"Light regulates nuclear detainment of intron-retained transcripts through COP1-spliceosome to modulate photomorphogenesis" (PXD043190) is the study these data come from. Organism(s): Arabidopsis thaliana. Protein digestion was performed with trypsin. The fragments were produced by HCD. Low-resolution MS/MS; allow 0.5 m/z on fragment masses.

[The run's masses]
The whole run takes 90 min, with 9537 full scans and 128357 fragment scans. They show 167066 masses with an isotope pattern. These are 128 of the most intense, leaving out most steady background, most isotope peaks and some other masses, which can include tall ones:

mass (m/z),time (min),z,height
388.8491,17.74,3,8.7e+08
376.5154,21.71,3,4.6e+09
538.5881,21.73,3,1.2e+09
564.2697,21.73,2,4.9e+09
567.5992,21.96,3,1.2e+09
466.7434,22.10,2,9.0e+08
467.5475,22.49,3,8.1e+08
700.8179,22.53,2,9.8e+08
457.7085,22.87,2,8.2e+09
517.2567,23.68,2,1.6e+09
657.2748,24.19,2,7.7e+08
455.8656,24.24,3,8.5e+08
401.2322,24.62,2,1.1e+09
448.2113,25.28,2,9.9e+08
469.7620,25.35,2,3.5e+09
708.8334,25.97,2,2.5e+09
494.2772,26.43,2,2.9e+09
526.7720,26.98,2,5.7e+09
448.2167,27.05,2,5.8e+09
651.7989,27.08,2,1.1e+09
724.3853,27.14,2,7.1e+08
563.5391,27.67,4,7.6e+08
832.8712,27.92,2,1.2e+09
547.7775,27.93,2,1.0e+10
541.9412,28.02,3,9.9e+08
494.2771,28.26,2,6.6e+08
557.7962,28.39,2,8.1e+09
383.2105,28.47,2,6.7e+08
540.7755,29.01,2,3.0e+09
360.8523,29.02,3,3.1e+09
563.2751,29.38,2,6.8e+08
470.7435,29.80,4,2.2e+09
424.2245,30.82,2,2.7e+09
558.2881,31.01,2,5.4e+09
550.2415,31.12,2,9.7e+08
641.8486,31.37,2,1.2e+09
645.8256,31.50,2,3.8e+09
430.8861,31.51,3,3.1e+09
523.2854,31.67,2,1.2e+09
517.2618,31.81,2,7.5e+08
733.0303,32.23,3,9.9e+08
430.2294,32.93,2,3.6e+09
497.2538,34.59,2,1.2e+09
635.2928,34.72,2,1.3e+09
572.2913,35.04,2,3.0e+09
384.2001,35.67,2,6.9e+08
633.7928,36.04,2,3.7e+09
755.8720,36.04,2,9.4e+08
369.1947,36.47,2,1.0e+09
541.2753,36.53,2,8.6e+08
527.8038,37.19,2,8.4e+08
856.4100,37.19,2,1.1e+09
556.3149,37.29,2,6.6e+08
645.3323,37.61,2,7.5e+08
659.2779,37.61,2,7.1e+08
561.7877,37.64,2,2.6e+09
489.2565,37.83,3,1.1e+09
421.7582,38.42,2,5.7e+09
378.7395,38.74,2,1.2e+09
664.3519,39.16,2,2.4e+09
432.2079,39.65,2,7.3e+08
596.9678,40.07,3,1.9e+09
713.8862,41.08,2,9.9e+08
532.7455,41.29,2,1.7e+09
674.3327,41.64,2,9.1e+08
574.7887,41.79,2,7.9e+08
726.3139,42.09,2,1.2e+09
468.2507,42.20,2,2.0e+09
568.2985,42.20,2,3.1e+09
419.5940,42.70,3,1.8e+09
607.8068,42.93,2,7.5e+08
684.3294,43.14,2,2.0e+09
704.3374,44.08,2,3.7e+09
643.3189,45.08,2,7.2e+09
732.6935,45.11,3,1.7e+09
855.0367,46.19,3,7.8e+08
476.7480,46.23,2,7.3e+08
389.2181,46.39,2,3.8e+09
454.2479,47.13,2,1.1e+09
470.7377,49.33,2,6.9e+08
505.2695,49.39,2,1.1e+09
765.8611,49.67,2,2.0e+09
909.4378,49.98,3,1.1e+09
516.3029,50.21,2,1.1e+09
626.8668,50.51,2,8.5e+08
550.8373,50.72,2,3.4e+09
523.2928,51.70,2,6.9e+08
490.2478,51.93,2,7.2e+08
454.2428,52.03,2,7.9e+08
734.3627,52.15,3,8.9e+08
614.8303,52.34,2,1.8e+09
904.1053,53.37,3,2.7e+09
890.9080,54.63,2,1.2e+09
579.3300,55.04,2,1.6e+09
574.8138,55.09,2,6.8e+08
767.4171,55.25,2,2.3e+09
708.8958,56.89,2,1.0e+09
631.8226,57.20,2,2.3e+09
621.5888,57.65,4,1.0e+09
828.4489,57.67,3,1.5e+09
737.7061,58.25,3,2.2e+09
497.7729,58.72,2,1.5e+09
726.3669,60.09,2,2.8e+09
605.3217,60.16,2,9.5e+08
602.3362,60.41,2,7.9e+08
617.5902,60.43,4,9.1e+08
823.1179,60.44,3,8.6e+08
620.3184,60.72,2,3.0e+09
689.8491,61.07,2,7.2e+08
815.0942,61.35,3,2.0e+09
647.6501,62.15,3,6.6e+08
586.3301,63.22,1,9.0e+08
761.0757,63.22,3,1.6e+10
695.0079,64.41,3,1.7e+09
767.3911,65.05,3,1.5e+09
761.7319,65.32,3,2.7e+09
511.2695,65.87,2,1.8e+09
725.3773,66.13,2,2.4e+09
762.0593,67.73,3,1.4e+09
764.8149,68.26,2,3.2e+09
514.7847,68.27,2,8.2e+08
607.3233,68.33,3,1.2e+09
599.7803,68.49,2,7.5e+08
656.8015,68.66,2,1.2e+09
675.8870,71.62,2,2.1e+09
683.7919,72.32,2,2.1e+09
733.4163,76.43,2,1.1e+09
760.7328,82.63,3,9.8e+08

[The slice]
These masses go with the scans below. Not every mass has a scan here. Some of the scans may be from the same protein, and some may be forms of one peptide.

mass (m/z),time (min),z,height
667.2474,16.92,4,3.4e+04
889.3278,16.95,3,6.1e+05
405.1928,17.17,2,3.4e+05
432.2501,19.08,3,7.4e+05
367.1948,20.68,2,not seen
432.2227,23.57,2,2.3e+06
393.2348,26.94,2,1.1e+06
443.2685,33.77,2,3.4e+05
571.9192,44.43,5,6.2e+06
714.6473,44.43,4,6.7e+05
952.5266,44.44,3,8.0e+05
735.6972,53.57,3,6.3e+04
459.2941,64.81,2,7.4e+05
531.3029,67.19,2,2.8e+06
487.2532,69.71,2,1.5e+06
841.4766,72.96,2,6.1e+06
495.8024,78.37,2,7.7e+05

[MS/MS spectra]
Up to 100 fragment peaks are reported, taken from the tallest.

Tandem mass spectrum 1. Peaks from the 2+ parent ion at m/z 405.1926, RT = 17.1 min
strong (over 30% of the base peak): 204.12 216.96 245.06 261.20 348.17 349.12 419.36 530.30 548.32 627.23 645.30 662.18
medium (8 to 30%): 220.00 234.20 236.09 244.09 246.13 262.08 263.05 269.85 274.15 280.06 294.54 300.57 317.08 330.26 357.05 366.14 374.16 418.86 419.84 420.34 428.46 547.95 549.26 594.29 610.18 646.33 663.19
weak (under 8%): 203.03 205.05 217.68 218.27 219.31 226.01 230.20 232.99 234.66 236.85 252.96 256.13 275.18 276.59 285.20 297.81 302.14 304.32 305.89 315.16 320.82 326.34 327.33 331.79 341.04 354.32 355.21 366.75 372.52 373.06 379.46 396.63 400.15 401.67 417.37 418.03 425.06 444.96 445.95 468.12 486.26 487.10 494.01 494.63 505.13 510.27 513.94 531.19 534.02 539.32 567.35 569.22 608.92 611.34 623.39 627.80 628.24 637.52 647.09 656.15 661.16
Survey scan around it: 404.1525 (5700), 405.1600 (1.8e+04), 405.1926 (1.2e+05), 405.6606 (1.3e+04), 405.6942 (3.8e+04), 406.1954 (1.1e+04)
Peak annotations:
| m/z | ion |
|---|---|
| 348.17 | y4 |
| 662.18 | y7 |
| 548.32 | y6 |
| 419.36 | y5 |
| 261.20 | y3 |
| 204.12 | y2 |
| 245.06 | b2-NH3 |
| 244.09 | b2-H2O or y3-NH3 |
| 234.20 | a2 |
| 374.16 | b3-NH3 |
Sequence: FNEASGGK
Estimated confidence: 99%
Lower-ranked matches: -

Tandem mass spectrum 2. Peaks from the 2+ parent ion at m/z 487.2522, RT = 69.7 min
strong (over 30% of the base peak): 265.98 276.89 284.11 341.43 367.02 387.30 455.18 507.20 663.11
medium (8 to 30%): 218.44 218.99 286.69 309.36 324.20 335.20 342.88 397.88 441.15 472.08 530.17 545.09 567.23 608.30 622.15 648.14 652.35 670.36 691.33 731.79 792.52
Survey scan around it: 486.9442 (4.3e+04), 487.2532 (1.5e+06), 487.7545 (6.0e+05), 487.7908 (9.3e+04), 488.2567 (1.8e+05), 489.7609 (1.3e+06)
Peak annotations: no ion series assigned
Sequence: no confident match

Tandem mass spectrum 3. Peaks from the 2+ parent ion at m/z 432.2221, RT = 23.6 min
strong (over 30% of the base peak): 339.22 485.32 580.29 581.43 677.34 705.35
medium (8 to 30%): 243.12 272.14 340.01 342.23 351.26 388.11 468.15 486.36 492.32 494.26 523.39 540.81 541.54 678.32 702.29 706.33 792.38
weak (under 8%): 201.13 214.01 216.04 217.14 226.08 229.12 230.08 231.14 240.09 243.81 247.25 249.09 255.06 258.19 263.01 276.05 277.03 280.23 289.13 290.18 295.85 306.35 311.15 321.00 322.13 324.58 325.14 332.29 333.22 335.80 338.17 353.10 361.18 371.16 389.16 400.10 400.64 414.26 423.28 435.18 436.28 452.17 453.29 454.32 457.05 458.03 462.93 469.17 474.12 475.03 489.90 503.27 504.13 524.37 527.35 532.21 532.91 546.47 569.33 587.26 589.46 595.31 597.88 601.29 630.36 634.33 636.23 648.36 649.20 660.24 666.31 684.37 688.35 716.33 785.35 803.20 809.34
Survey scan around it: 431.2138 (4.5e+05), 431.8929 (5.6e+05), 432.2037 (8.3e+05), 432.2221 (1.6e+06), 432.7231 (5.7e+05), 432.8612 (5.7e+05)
Peak annotations: no ion series assigned
Sequence: no confident match

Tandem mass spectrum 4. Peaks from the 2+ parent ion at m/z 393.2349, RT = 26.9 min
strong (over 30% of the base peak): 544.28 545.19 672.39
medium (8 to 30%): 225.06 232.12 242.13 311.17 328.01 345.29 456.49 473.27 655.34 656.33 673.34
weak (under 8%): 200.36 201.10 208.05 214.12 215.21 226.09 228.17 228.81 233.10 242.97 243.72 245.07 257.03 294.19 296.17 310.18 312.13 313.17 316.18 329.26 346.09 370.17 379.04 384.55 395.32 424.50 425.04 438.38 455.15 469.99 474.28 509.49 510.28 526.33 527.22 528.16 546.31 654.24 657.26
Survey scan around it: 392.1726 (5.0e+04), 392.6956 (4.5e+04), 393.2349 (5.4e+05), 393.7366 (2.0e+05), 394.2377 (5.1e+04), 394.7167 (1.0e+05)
Peak annotations:
| m/z | ion |
|---|---|
| 544.28 | y5 |
| 545.19 | y5+i |
| 672.39 | y6 |
| 655.34 | y6-NH3 |
| 673.34 | y6+i |
| 242.13 | b2 |
| 473.27 | y4 |
| 232.12 | y2 |
| 656.33 | y6-NH3+i |
| 345.29 | y3 |
| 225.06 | b2-NH3 |
| 215.21 | y2-NH3 |
| 313.17 | b3 |
| 296.17 | b3-NH3 |
| 474.28 | y4+i |
Sequence: IQAQLGR
Estimated confidence: 99%
Lower-ranked matches: -

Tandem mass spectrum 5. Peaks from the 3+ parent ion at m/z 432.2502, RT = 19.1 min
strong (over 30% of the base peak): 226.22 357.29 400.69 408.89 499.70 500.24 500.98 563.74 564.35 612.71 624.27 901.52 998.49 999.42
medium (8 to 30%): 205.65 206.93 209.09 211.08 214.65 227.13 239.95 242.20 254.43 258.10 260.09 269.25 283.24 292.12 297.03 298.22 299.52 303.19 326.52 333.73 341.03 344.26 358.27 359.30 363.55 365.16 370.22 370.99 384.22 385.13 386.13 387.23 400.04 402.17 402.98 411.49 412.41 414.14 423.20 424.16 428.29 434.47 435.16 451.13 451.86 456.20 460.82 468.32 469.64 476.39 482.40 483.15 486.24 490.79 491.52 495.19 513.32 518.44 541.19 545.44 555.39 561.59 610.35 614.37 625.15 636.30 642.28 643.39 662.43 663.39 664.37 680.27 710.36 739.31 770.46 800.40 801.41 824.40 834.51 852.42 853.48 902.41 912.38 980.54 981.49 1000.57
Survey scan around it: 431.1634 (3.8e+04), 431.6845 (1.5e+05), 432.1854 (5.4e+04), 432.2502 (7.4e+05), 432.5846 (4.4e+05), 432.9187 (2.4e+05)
Peak annotations:
| m/z | ion |
|---|---|
| 500.24 | y9^2 |
| 998.49 | y9 |
| 408.89 | y11^3 |
| 357.29 | y3 |
| 999.42 | y9+i |
| 400.69 | y7^2 |
| 612.71 | y11^2 |
| 563.74 | y10^2 |
| 901.52 | y8 |
| 800.40 | y7 |
| 495.19 | b5 |
| 614.37 | y5 |
| 358.27 | y3+i |
| 486.24 | y4 |
| 801.41 | y7+i |
| 260.09 | y2 |
| 518.44 | b10^2 |
| 242.20 | y2-H2O |
Sequence: APKPTGEKEPLK
Estimated confidence: 99%
Lower-ranked matches: -

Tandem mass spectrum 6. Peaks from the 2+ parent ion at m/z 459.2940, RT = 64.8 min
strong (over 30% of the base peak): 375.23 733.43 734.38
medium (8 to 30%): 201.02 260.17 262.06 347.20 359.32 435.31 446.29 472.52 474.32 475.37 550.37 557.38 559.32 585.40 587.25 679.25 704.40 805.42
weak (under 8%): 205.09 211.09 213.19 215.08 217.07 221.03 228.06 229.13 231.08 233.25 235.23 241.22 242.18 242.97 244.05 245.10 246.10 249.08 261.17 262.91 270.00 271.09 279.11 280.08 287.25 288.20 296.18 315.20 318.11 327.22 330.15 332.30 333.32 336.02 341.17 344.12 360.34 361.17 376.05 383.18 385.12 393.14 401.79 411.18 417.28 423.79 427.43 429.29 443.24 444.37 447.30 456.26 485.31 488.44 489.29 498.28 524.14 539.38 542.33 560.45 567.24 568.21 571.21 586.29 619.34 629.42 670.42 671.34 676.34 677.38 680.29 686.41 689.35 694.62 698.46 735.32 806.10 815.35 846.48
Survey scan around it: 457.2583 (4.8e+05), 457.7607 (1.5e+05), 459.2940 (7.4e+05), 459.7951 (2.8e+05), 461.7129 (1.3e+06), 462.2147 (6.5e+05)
Peak annotations:
| m/z | ion |
|---|---|
| 733.43 | y7 |
| 734.38 | y7+i |
| 260.17 | y2 |
| 446.29 | b5 |
| 472.52 | y4 |
| 359.32 | y3 |
| 559.32 | b6 |
| 447.30 | b5+i |
| 560.45 | b6+i |
Sequence: ALGGFLVLK
Estimated confidence: 99%
Lower-ranked matches: -

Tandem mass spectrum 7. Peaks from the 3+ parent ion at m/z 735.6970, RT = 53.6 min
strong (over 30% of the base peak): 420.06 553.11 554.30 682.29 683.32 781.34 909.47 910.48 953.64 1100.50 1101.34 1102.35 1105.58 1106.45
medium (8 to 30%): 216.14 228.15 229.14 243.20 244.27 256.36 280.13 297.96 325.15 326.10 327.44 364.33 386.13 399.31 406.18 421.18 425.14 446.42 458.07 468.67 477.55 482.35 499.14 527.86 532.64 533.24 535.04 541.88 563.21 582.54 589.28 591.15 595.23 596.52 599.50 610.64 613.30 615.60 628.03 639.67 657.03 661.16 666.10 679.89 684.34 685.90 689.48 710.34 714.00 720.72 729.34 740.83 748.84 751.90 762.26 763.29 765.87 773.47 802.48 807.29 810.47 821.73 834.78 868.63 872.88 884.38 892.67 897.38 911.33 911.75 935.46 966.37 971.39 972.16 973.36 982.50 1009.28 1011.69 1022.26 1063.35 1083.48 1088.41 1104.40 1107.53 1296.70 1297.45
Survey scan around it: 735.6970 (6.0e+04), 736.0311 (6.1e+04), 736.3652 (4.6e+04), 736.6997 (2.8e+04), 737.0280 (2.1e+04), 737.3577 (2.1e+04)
Peak annotations:
| m/z | ion |
|---|---|
| 682.29 | y6 |
| 1105.58 | y10 |
| 781.34 | y7 |
| 909.47 | y8 |
| 1100.50 | b10 |
| 420.06 | y4 |
| 1106.45 | y10+i |
| 553.11 | y10^2 |
| 683.32 | y6+i |
| 710.34 | b6 |
| 1296.70 | b12 |
| 599.50 | b11^2 |
| 971.39 | b9 |
| 482.35 | b4 |
| 228.15 | a2 |
| 884.38 | b8 or b16-H2O^2 |
| 748.84 | y14^2 |
| 399.31 | b7^2 |
Sequence: RVPELDSSSEPVQVFDGSTR
Estimated confidence: 99%
Lower-ranked matches: -

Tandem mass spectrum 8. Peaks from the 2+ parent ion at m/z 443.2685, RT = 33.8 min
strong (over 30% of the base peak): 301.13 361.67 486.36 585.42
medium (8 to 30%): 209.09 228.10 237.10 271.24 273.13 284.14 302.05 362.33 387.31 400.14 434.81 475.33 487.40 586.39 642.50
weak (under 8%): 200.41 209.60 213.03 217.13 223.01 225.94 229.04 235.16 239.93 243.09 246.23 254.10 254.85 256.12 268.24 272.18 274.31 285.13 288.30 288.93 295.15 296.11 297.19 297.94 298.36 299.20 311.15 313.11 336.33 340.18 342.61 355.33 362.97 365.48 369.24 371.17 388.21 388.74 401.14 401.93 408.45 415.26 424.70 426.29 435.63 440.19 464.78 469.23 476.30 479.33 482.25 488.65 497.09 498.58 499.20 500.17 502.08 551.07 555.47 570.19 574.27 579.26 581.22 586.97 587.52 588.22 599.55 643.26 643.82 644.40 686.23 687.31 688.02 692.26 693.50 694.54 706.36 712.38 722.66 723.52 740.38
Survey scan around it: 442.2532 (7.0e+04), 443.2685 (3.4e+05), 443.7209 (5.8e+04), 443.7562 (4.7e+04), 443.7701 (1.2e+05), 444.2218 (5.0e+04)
Peak annotations:
| m/z | ion |
|---|---|
| 585.42 | y5 |
| 486.36 | y4 |
| 301.13 | b2 |
| 361.67 | y6^2 |
| 586.39 | y5+i |
| 273.13 | a2 |
| 487.40 | y4+i |
| 271.24 | y2-NH3 |
| 400.14 | b3 |
| 387.31 | y3 |
| 288.30 | y2 |
| 369.24 | y3-H2O |
| 401.14 | b3+i |
| 388.21 | y3+i |
Sequence: YHVVVIR
Estimated confidence: 98%
Lower-ranked matches: -

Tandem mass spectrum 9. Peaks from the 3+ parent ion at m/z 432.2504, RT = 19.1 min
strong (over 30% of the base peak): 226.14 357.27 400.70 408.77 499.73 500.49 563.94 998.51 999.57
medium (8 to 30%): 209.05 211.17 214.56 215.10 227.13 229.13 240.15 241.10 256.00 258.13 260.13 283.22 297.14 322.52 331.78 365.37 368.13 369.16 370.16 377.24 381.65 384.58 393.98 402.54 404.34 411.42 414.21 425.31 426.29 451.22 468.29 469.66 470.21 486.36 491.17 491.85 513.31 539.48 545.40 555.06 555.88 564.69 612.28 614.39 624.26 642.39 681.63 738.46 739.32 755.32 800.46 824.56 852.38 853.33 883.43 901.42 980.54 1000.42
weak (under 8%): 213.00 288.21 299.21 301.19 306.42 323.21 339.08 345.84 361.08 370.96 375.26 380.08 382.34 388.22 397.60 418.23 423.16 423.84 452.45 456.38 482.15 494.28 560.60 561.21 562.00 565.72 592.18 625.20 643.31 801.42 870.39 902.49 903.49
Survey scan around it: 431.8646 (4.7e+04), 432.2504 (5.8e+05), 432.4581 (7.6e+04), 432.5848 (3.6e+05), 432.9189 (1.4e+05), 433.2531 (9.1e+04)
The same precursor as scan 5 and at about the same time. Shared peaks include scan 5's y5, y7, y7^2, y8, y9, y10^2, y11^2 and y11^3.
Peak annotations:
| m/z | ion |
|---|---|
| 408.77 | y11^3 |
| 499.73 | y9^2 |
| 998.51 | y9 |
| 357.27 | y3 |
| 563.94 | y10^2 |
| 400.70 | y7^2 |
| 999.57 | y9+i |
| 468.29 | y4-H2O |
| 800.46 | y7 |
| 486.36 | y4 |
| 297.14 | b3 |
| 901.42 | y8 |
| 612.28 | y11^2 |
| 614.39 | y5 |
| 451.22 | y8^2 |
| 260.13 | y2 |
| 377.24 | b4-NH3 |
| 469.66 | b9^2 |
| 801.42 | y7+i |
| 902.49 | y8+i |
Sequence: APKPTGEKEPLK
Estimated confidence: 99%
Lower-ranked matches: -

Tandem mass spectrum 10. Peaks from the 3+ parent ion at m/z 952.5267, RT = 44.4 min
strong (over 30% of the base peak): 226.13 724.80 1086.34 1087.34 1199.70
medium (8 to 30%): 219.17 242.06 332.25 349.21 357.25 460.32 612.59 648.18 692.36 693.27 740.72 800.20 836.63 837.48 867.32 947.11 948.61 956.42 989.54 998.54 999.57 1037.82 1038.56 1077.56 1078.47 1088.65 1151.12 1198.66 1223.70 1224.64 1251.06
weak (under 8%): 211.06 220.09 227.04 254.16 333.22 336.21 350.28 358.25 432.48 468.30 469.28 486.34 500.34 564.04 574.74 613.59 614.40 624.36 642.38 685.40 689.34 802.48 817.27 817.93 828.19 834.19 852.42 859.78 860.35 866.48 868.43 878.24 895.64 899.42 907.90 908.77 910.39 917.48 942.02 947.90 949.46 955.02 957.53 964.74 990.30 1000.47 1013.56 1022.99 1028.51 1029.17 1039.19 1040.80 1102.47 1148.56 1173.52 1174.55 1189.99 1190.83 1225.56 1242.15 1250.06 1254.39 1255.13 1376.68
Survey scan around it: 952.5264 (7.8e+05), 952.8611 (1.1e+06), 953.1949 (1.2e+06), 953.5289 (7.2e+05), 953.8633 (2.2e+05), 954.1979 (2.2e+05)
Against scan 9, this peptide measures about 1560.83 Da heavier. Recurring here: scan 9's y3, y4, y5, y9 and y11^2.
Peak annotations:
| m/z | ion |
|---|---|
| 1086.34 | y21^2 |
| 724.80 | b14^2 or y21^3 |
| 357.25 | y3 |
| 219.17 | b2 |
| 1037.82 | y20^2 |
| 998.54 | y9 |
| 332.25 | b3 |
| 1223.70 | y11 |
| 692.36 | y20^3 |
| 999.57 | y9+i |
| 1224.64 | y11+i |
| 740.72 | y14^2 |
| 1198.66 | y23^2 |
| 460.32 | b4 |
| 612.59 | y11^2 |
| 648.18 | y12^2 |
| 948.61 | a9 |
| 468.30 | y4-H2O |
| 614.40 | y5 |
| 358.25 | y3+i |
| 685.40 | b6 |
| 486.34 | y4 |
Sequence: AFLQPKPPPATIDANAPKPTGEKEPLK
Estimated confidence: 99%
Lower-ranked matches: -

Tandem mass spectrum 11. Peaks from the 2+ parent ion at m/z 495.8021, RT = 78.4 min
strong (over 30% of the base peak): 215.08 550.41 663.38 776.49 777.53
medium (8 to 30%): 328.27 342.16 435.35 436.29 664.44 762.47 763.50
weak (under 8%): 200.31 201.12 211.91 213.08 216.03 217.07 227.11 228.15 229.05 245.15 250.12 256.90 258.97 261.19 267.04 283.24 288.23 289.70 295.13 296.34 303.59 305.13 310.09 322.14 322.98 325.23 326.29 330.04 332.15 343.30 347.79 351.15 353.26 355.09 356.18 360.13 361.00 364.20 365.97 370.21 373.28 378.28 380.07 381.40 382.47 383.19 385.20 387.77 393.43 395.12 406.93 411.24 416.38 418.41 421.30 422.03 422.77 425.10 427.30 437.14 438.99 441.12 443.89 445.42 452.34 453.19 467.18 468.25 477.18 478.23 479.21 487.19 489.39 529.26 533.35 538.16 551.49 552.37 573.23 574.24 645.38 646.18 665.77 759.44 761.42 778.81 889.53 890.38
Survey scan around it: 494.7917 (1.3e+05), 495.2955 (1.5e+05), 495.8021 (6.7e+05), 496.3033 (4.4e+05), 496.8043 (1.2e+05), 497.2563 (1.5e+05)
Peak annotations:
| m/z | ion |
|---|---|
| 776.49 | y6 |
| 777.53 | y6+i |
| 663.38 | y5 |
| 215.08 | b2 |
| 550.41 | y4 |
| 664.44 | y5+i |
| 435.35 | y3 |
| 436.29 | y3+i |
| 328.27 | b3 |
| 551.49 | y4+i |
| 322.14 | y2 |
| 305.13 | y2-NH3 |
| 889.53 | y7 |
| 533.35 | y4-NH3 |
| 759.44 | y6-NH3 |
Sequence: TLLLDLFR
Estimated confidence: 99%
Lower-ranked matches: -

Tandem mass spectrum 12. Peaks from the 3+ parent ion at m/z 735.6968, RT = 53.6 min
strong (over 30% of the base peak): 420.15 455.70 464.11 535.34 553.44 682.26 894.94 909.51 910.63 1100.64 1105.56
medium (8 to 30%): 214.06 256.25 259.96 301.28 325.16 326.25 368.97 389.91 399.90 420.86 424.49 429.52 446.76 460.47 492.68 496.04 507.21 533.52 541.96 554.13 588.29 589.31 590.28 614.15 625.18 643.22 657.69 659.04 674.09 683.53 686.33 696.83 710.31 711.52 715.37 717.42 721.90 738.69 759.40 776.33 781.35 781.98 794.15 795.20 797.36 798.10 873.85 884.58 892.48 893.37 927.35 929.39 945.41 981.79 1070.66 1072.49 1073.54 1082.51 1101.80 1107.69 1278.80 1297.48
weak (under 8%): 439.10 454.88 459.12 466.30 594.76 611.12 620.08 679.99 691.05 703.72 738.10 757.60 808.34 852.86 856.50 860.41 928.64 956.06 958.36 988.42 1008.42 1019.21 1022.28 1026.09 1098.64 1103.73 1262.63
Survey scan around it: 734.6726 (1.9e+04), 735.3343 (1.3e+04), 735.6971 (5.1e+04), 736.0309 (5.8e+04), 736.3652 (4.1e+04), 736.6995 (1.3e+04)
Same precursor as scan 7 and at about the same time. Recurring here: that scan's b6, b10, y4, y6, y7, y8, y10 and y10^2.
Peak annotations:
| m/z | ion |
|---|---|
| 682.26 | y6 |
| 1100.64 | b10 |
| 1105.56 | y10 |
| 420.15 | y4 |
| 553.44 | y10^2 |
| 909.51 | y8 |
| 535.34 | y5 |
| 455.70 | y8^2 |
| 541.96 | b10-H2O^2 |
| 781.35 | y7 |
| 1101.80 | b10+i |
| 884.58 | b8 or b16-H2O^2 |
| 325.16 | a3 |
| 710.31 | b6 |
| 797.36 | b7 |
| 893.37 | b16^2 |
| 256.25 | b2 |
| 927.35 | y17^2 |
| 1008.42 | y9 |
| 856.50 | a8 |
Sequence: RVPELDSSSEPVQVFDGSTR
Estimated confidence: 99%
Lower-ranked matches: -

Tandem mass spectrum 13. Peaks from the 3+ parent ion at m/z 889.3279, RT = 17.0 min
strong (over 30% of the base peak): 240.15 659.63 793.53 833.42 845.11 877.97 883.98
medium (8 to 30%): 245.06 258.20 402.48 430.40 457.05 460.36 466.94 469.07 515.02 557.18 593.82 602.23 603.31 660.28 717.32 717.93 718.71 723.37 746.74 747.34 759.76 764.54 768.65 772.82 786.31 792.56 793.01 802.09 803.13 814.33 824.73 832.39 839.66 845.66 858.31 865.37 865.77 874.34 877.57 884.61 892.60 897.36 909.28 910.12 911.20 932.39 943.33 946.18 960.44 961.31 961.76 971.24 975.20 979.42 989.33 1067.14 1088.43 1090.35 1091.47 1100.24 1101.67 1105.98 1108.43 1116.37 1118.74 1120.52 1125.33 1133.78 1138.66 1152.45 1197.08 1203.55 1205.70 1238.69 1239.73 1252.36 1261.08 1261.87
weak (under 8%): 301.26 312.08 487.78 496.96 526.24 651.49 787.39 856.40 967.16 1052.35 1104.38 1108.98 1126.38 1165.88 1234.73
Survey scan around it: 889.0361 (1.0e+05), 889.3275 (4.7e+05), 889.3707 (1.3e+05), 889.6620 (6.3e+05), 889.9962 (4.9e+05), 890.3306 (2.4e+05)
Peak annotations:
| m/z | ion |
|---|---|
| 659.63 | b12^2 |
| 845.11 | b23^3 |
| 240.15 | b2-H2O |
| 989.33 | y9 |
| 602.23 | b6 |
| 717.32 | b7 or b13^2 |
| 457.05 | y4 |
| 258.20 | b2 |
| 832.39 | b8 |
| 245.06 | y2-H2O |
| 1088.43 | b10 |
| 1090.35 | y19^2 |
| 960.44 | b9 |
| 1203.55 | b11 |
| 943.33 | b9-NH3 |
| 814.33 | b8-H2O |
| 874.34 | y8 |
| 856.40 | y8-H2O |
| 312.08 | b3-NH3 |
| 1104.38 | y10 |
| 301.26 | a3 |
Sequence: KEATGDDDQKDDDEDDQSSDGHED
Estimated confidence: 99%
Lower-ranked matches: -

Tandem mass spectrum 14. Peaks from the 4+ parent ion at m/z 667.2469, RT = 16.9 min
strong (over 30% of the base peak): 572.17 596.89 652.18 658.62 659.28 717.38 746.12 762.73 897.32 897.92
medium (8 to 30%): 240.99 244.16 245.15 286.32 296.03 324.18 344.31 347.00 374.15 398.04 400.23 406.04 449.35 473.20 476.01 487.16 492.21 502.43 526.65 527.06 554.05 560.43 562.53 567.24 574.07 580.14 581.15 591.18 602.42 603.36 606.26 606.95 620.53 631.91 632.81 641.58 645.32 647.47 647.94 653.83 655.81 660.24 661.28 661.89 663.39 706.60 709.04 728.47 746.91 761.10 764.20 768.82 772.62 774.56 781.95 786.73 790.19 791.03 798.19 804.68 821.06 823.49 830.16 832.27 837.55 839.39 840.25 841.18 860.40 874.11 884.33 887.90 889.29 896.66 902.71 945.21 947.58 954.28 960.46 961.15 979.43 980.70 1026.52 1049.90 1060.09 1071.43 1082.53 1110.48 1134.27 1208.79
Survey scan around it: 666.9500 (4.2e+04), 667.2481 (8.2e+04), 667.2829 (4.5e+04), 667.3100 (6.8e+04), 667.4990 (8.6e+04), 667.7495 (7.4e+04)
Peak annotations:
| m/z | ion |
|---|---|
| 659.28 | y6 |
| 746.12 | y7 |
| 717.38 | b7 or b13^2 |
| 897.32 | b16^2 |
| 572.17 | y5 |
| 487.16 | b5 |
| 960.46 | b9 |
| 602.42 | b6 or b11^2 |
| 400.23 | y3 |
| 961.15 | b17^2 |
| 781.95 | b14^2 |
| 832.27 | b8 |
| 1134.27 | b21^2 |
| 660.24 | y6+i |
Sequence: KEATGDDDQKDDDEDDQSSDGHED
Estimated confidence: 99%
Lower-ranked matches: -

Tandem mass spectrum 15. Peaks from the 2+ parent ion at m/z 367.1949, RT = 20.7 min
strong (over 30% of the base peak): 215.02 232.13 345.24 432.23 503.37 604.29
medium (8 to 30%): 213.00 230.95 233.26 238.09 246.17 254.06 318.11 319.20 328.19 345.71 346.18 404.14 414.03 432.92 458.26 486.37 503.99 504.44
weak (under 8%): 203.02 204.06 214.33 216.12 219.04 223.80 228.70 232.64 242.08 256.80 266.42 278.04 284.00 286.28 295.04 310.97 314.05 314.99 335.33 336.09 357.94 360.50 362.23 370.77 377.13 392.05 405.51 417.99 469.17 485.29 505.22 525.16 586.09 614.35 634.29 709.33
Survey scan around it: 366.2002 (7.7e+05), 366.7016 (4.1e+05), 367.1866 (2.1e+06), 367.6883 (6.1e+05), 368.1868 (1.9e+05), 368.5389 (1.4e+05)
Peak annotations:
| m/z | ion |
|---|---|
| 503.37 | y5 |
| 432.23 | y4 |
| 604.29 | y6 |
| 232.13 | y2 |
| 345.24 | y3 |
| 213.00 | b2-H2O |
| 328.19 | y3-NH3 |
| 230.95 | b2 |
| 203.02 | a2 |
| 485.29 | y5-H2O |
Sequence: ETASLGR
Estimated confidence: 99%
Lower-ranked matches: -

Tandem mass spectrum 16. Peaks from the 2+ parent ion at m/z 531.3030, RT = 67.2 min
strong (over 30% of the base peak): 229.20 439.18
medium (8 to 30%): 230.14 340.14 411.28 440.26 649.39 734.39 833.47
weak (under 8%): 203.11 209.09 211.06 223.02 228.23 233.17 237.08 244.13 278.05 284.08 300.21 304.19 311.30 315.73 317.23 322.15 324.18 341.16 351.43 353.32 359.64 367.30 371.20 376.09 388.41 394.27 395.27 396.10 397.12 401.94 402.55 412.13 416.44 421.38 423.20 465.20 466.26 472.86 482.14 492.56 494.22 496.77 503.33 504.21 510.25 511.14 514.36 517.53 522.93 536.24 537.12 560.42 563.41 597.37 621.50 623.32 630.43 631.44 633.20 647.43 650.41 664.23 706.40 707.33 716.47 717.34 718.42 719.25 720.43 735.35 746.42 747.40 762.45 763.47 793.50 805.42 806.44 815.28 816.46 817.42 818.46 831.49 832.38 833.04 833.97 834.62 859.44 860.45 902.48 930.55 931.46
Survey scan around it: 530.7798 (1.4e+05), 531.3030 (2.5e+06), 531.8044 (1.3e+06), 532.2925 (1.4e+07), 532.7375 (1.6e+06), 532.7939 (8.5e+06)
Peak annotations:
| m/z | ion |
|---|---|
| 229.20 | y2 |
| 439.18 | b4 |
| 340.14 | b3 |
| 440.26 | b4+i |
| 833.47 | b8 |
| 411.28 | a4 |
| 734.39 | a7 |
| 649.39 | b6 |
| 762.45 | b7 |
| 930.55 | b9 |
| 300.21 | y3 |
| 203.11 | b2 |
| 536.24 | b5 |
| 322.15 | b3-H2O |
| 931.46 | b9+i |
| 395.27 | y4-H2O |
| 650.41 | b6+i |
| 763.47 | b7+i |
| 902.48 | a9 |
| 537.12 | b5+i |
Sequence: DSHVPILAPL
Estimated confidence: 99%
Lower-ranked matches: -

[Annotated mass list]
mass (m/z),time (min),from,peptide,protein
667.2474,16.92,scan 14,KEATGDDDQKDDDEDDQSSDGHED,Uncharacterized protein (A0A384KXG3)
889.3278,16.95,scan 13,KEATGDDDQKDDDEDDQSSDGHED,Uncharacterized protein (A0A384KXG3)
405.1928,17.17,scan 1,FNEASGGK,TUBB4 (or a close relative)
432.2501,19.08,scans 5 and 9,APKPTGEKEPLK,Uncharacterized protein (A0A384KXG3)
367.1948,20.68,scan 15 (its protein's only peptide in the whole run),ETASLGR,ACX4 (rests on one peptide)
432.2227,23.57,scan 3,no label,-
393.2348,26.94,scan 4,IQAQLGR,Expressed protein (Q9SJR4)
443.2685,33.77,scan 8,YHVVVIR,PIP1-1
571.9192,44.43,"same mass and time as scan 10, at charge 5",AFLQPKPPPATIDANAPKPTGEKEPLK,Uncharacterized protein (A0A384KXG3)
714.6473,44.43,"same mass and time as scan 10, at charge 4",AFLQPKPPPATIDANAPKPTGEKEPLK,Uncharacterized protein (A0A384KXG3)
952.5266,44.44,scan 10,AFLQPKPPPATIDANAPKPTGEKEPLK,Uncharacterized protein (A0A384KXG3)
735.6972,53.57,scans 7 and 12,RVPELDSSSEPVQVFDGSTR,GSTL2
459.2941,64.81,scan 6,ALGGFLVLK,Uncharacterized protein (A0A384KXG3)
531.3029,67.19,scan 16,DSHVPILAPL,PIP1-1 (or a close relative)
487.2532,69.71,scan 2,no label,-
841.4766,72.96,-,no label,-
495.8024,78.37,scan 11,TLLLDLFR,At5g58410

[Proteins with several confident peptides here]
- Scans 5, 6, 9, 10, 13 and 14: 4 peptides of Uncharacterized protein (AXX17_At3g46660, A0A384KXG3). These scans cover residues 31-57, 98-106 and 122-145 of its 145 residues.
- Scans 8 and 16: 2 peptides of Aquaporin PIP1-1 (PIP1-1, P61837). These scans cover residues 204-213 and 272-278 of its 286 residues. 1 of the peptides could also come from a close relative.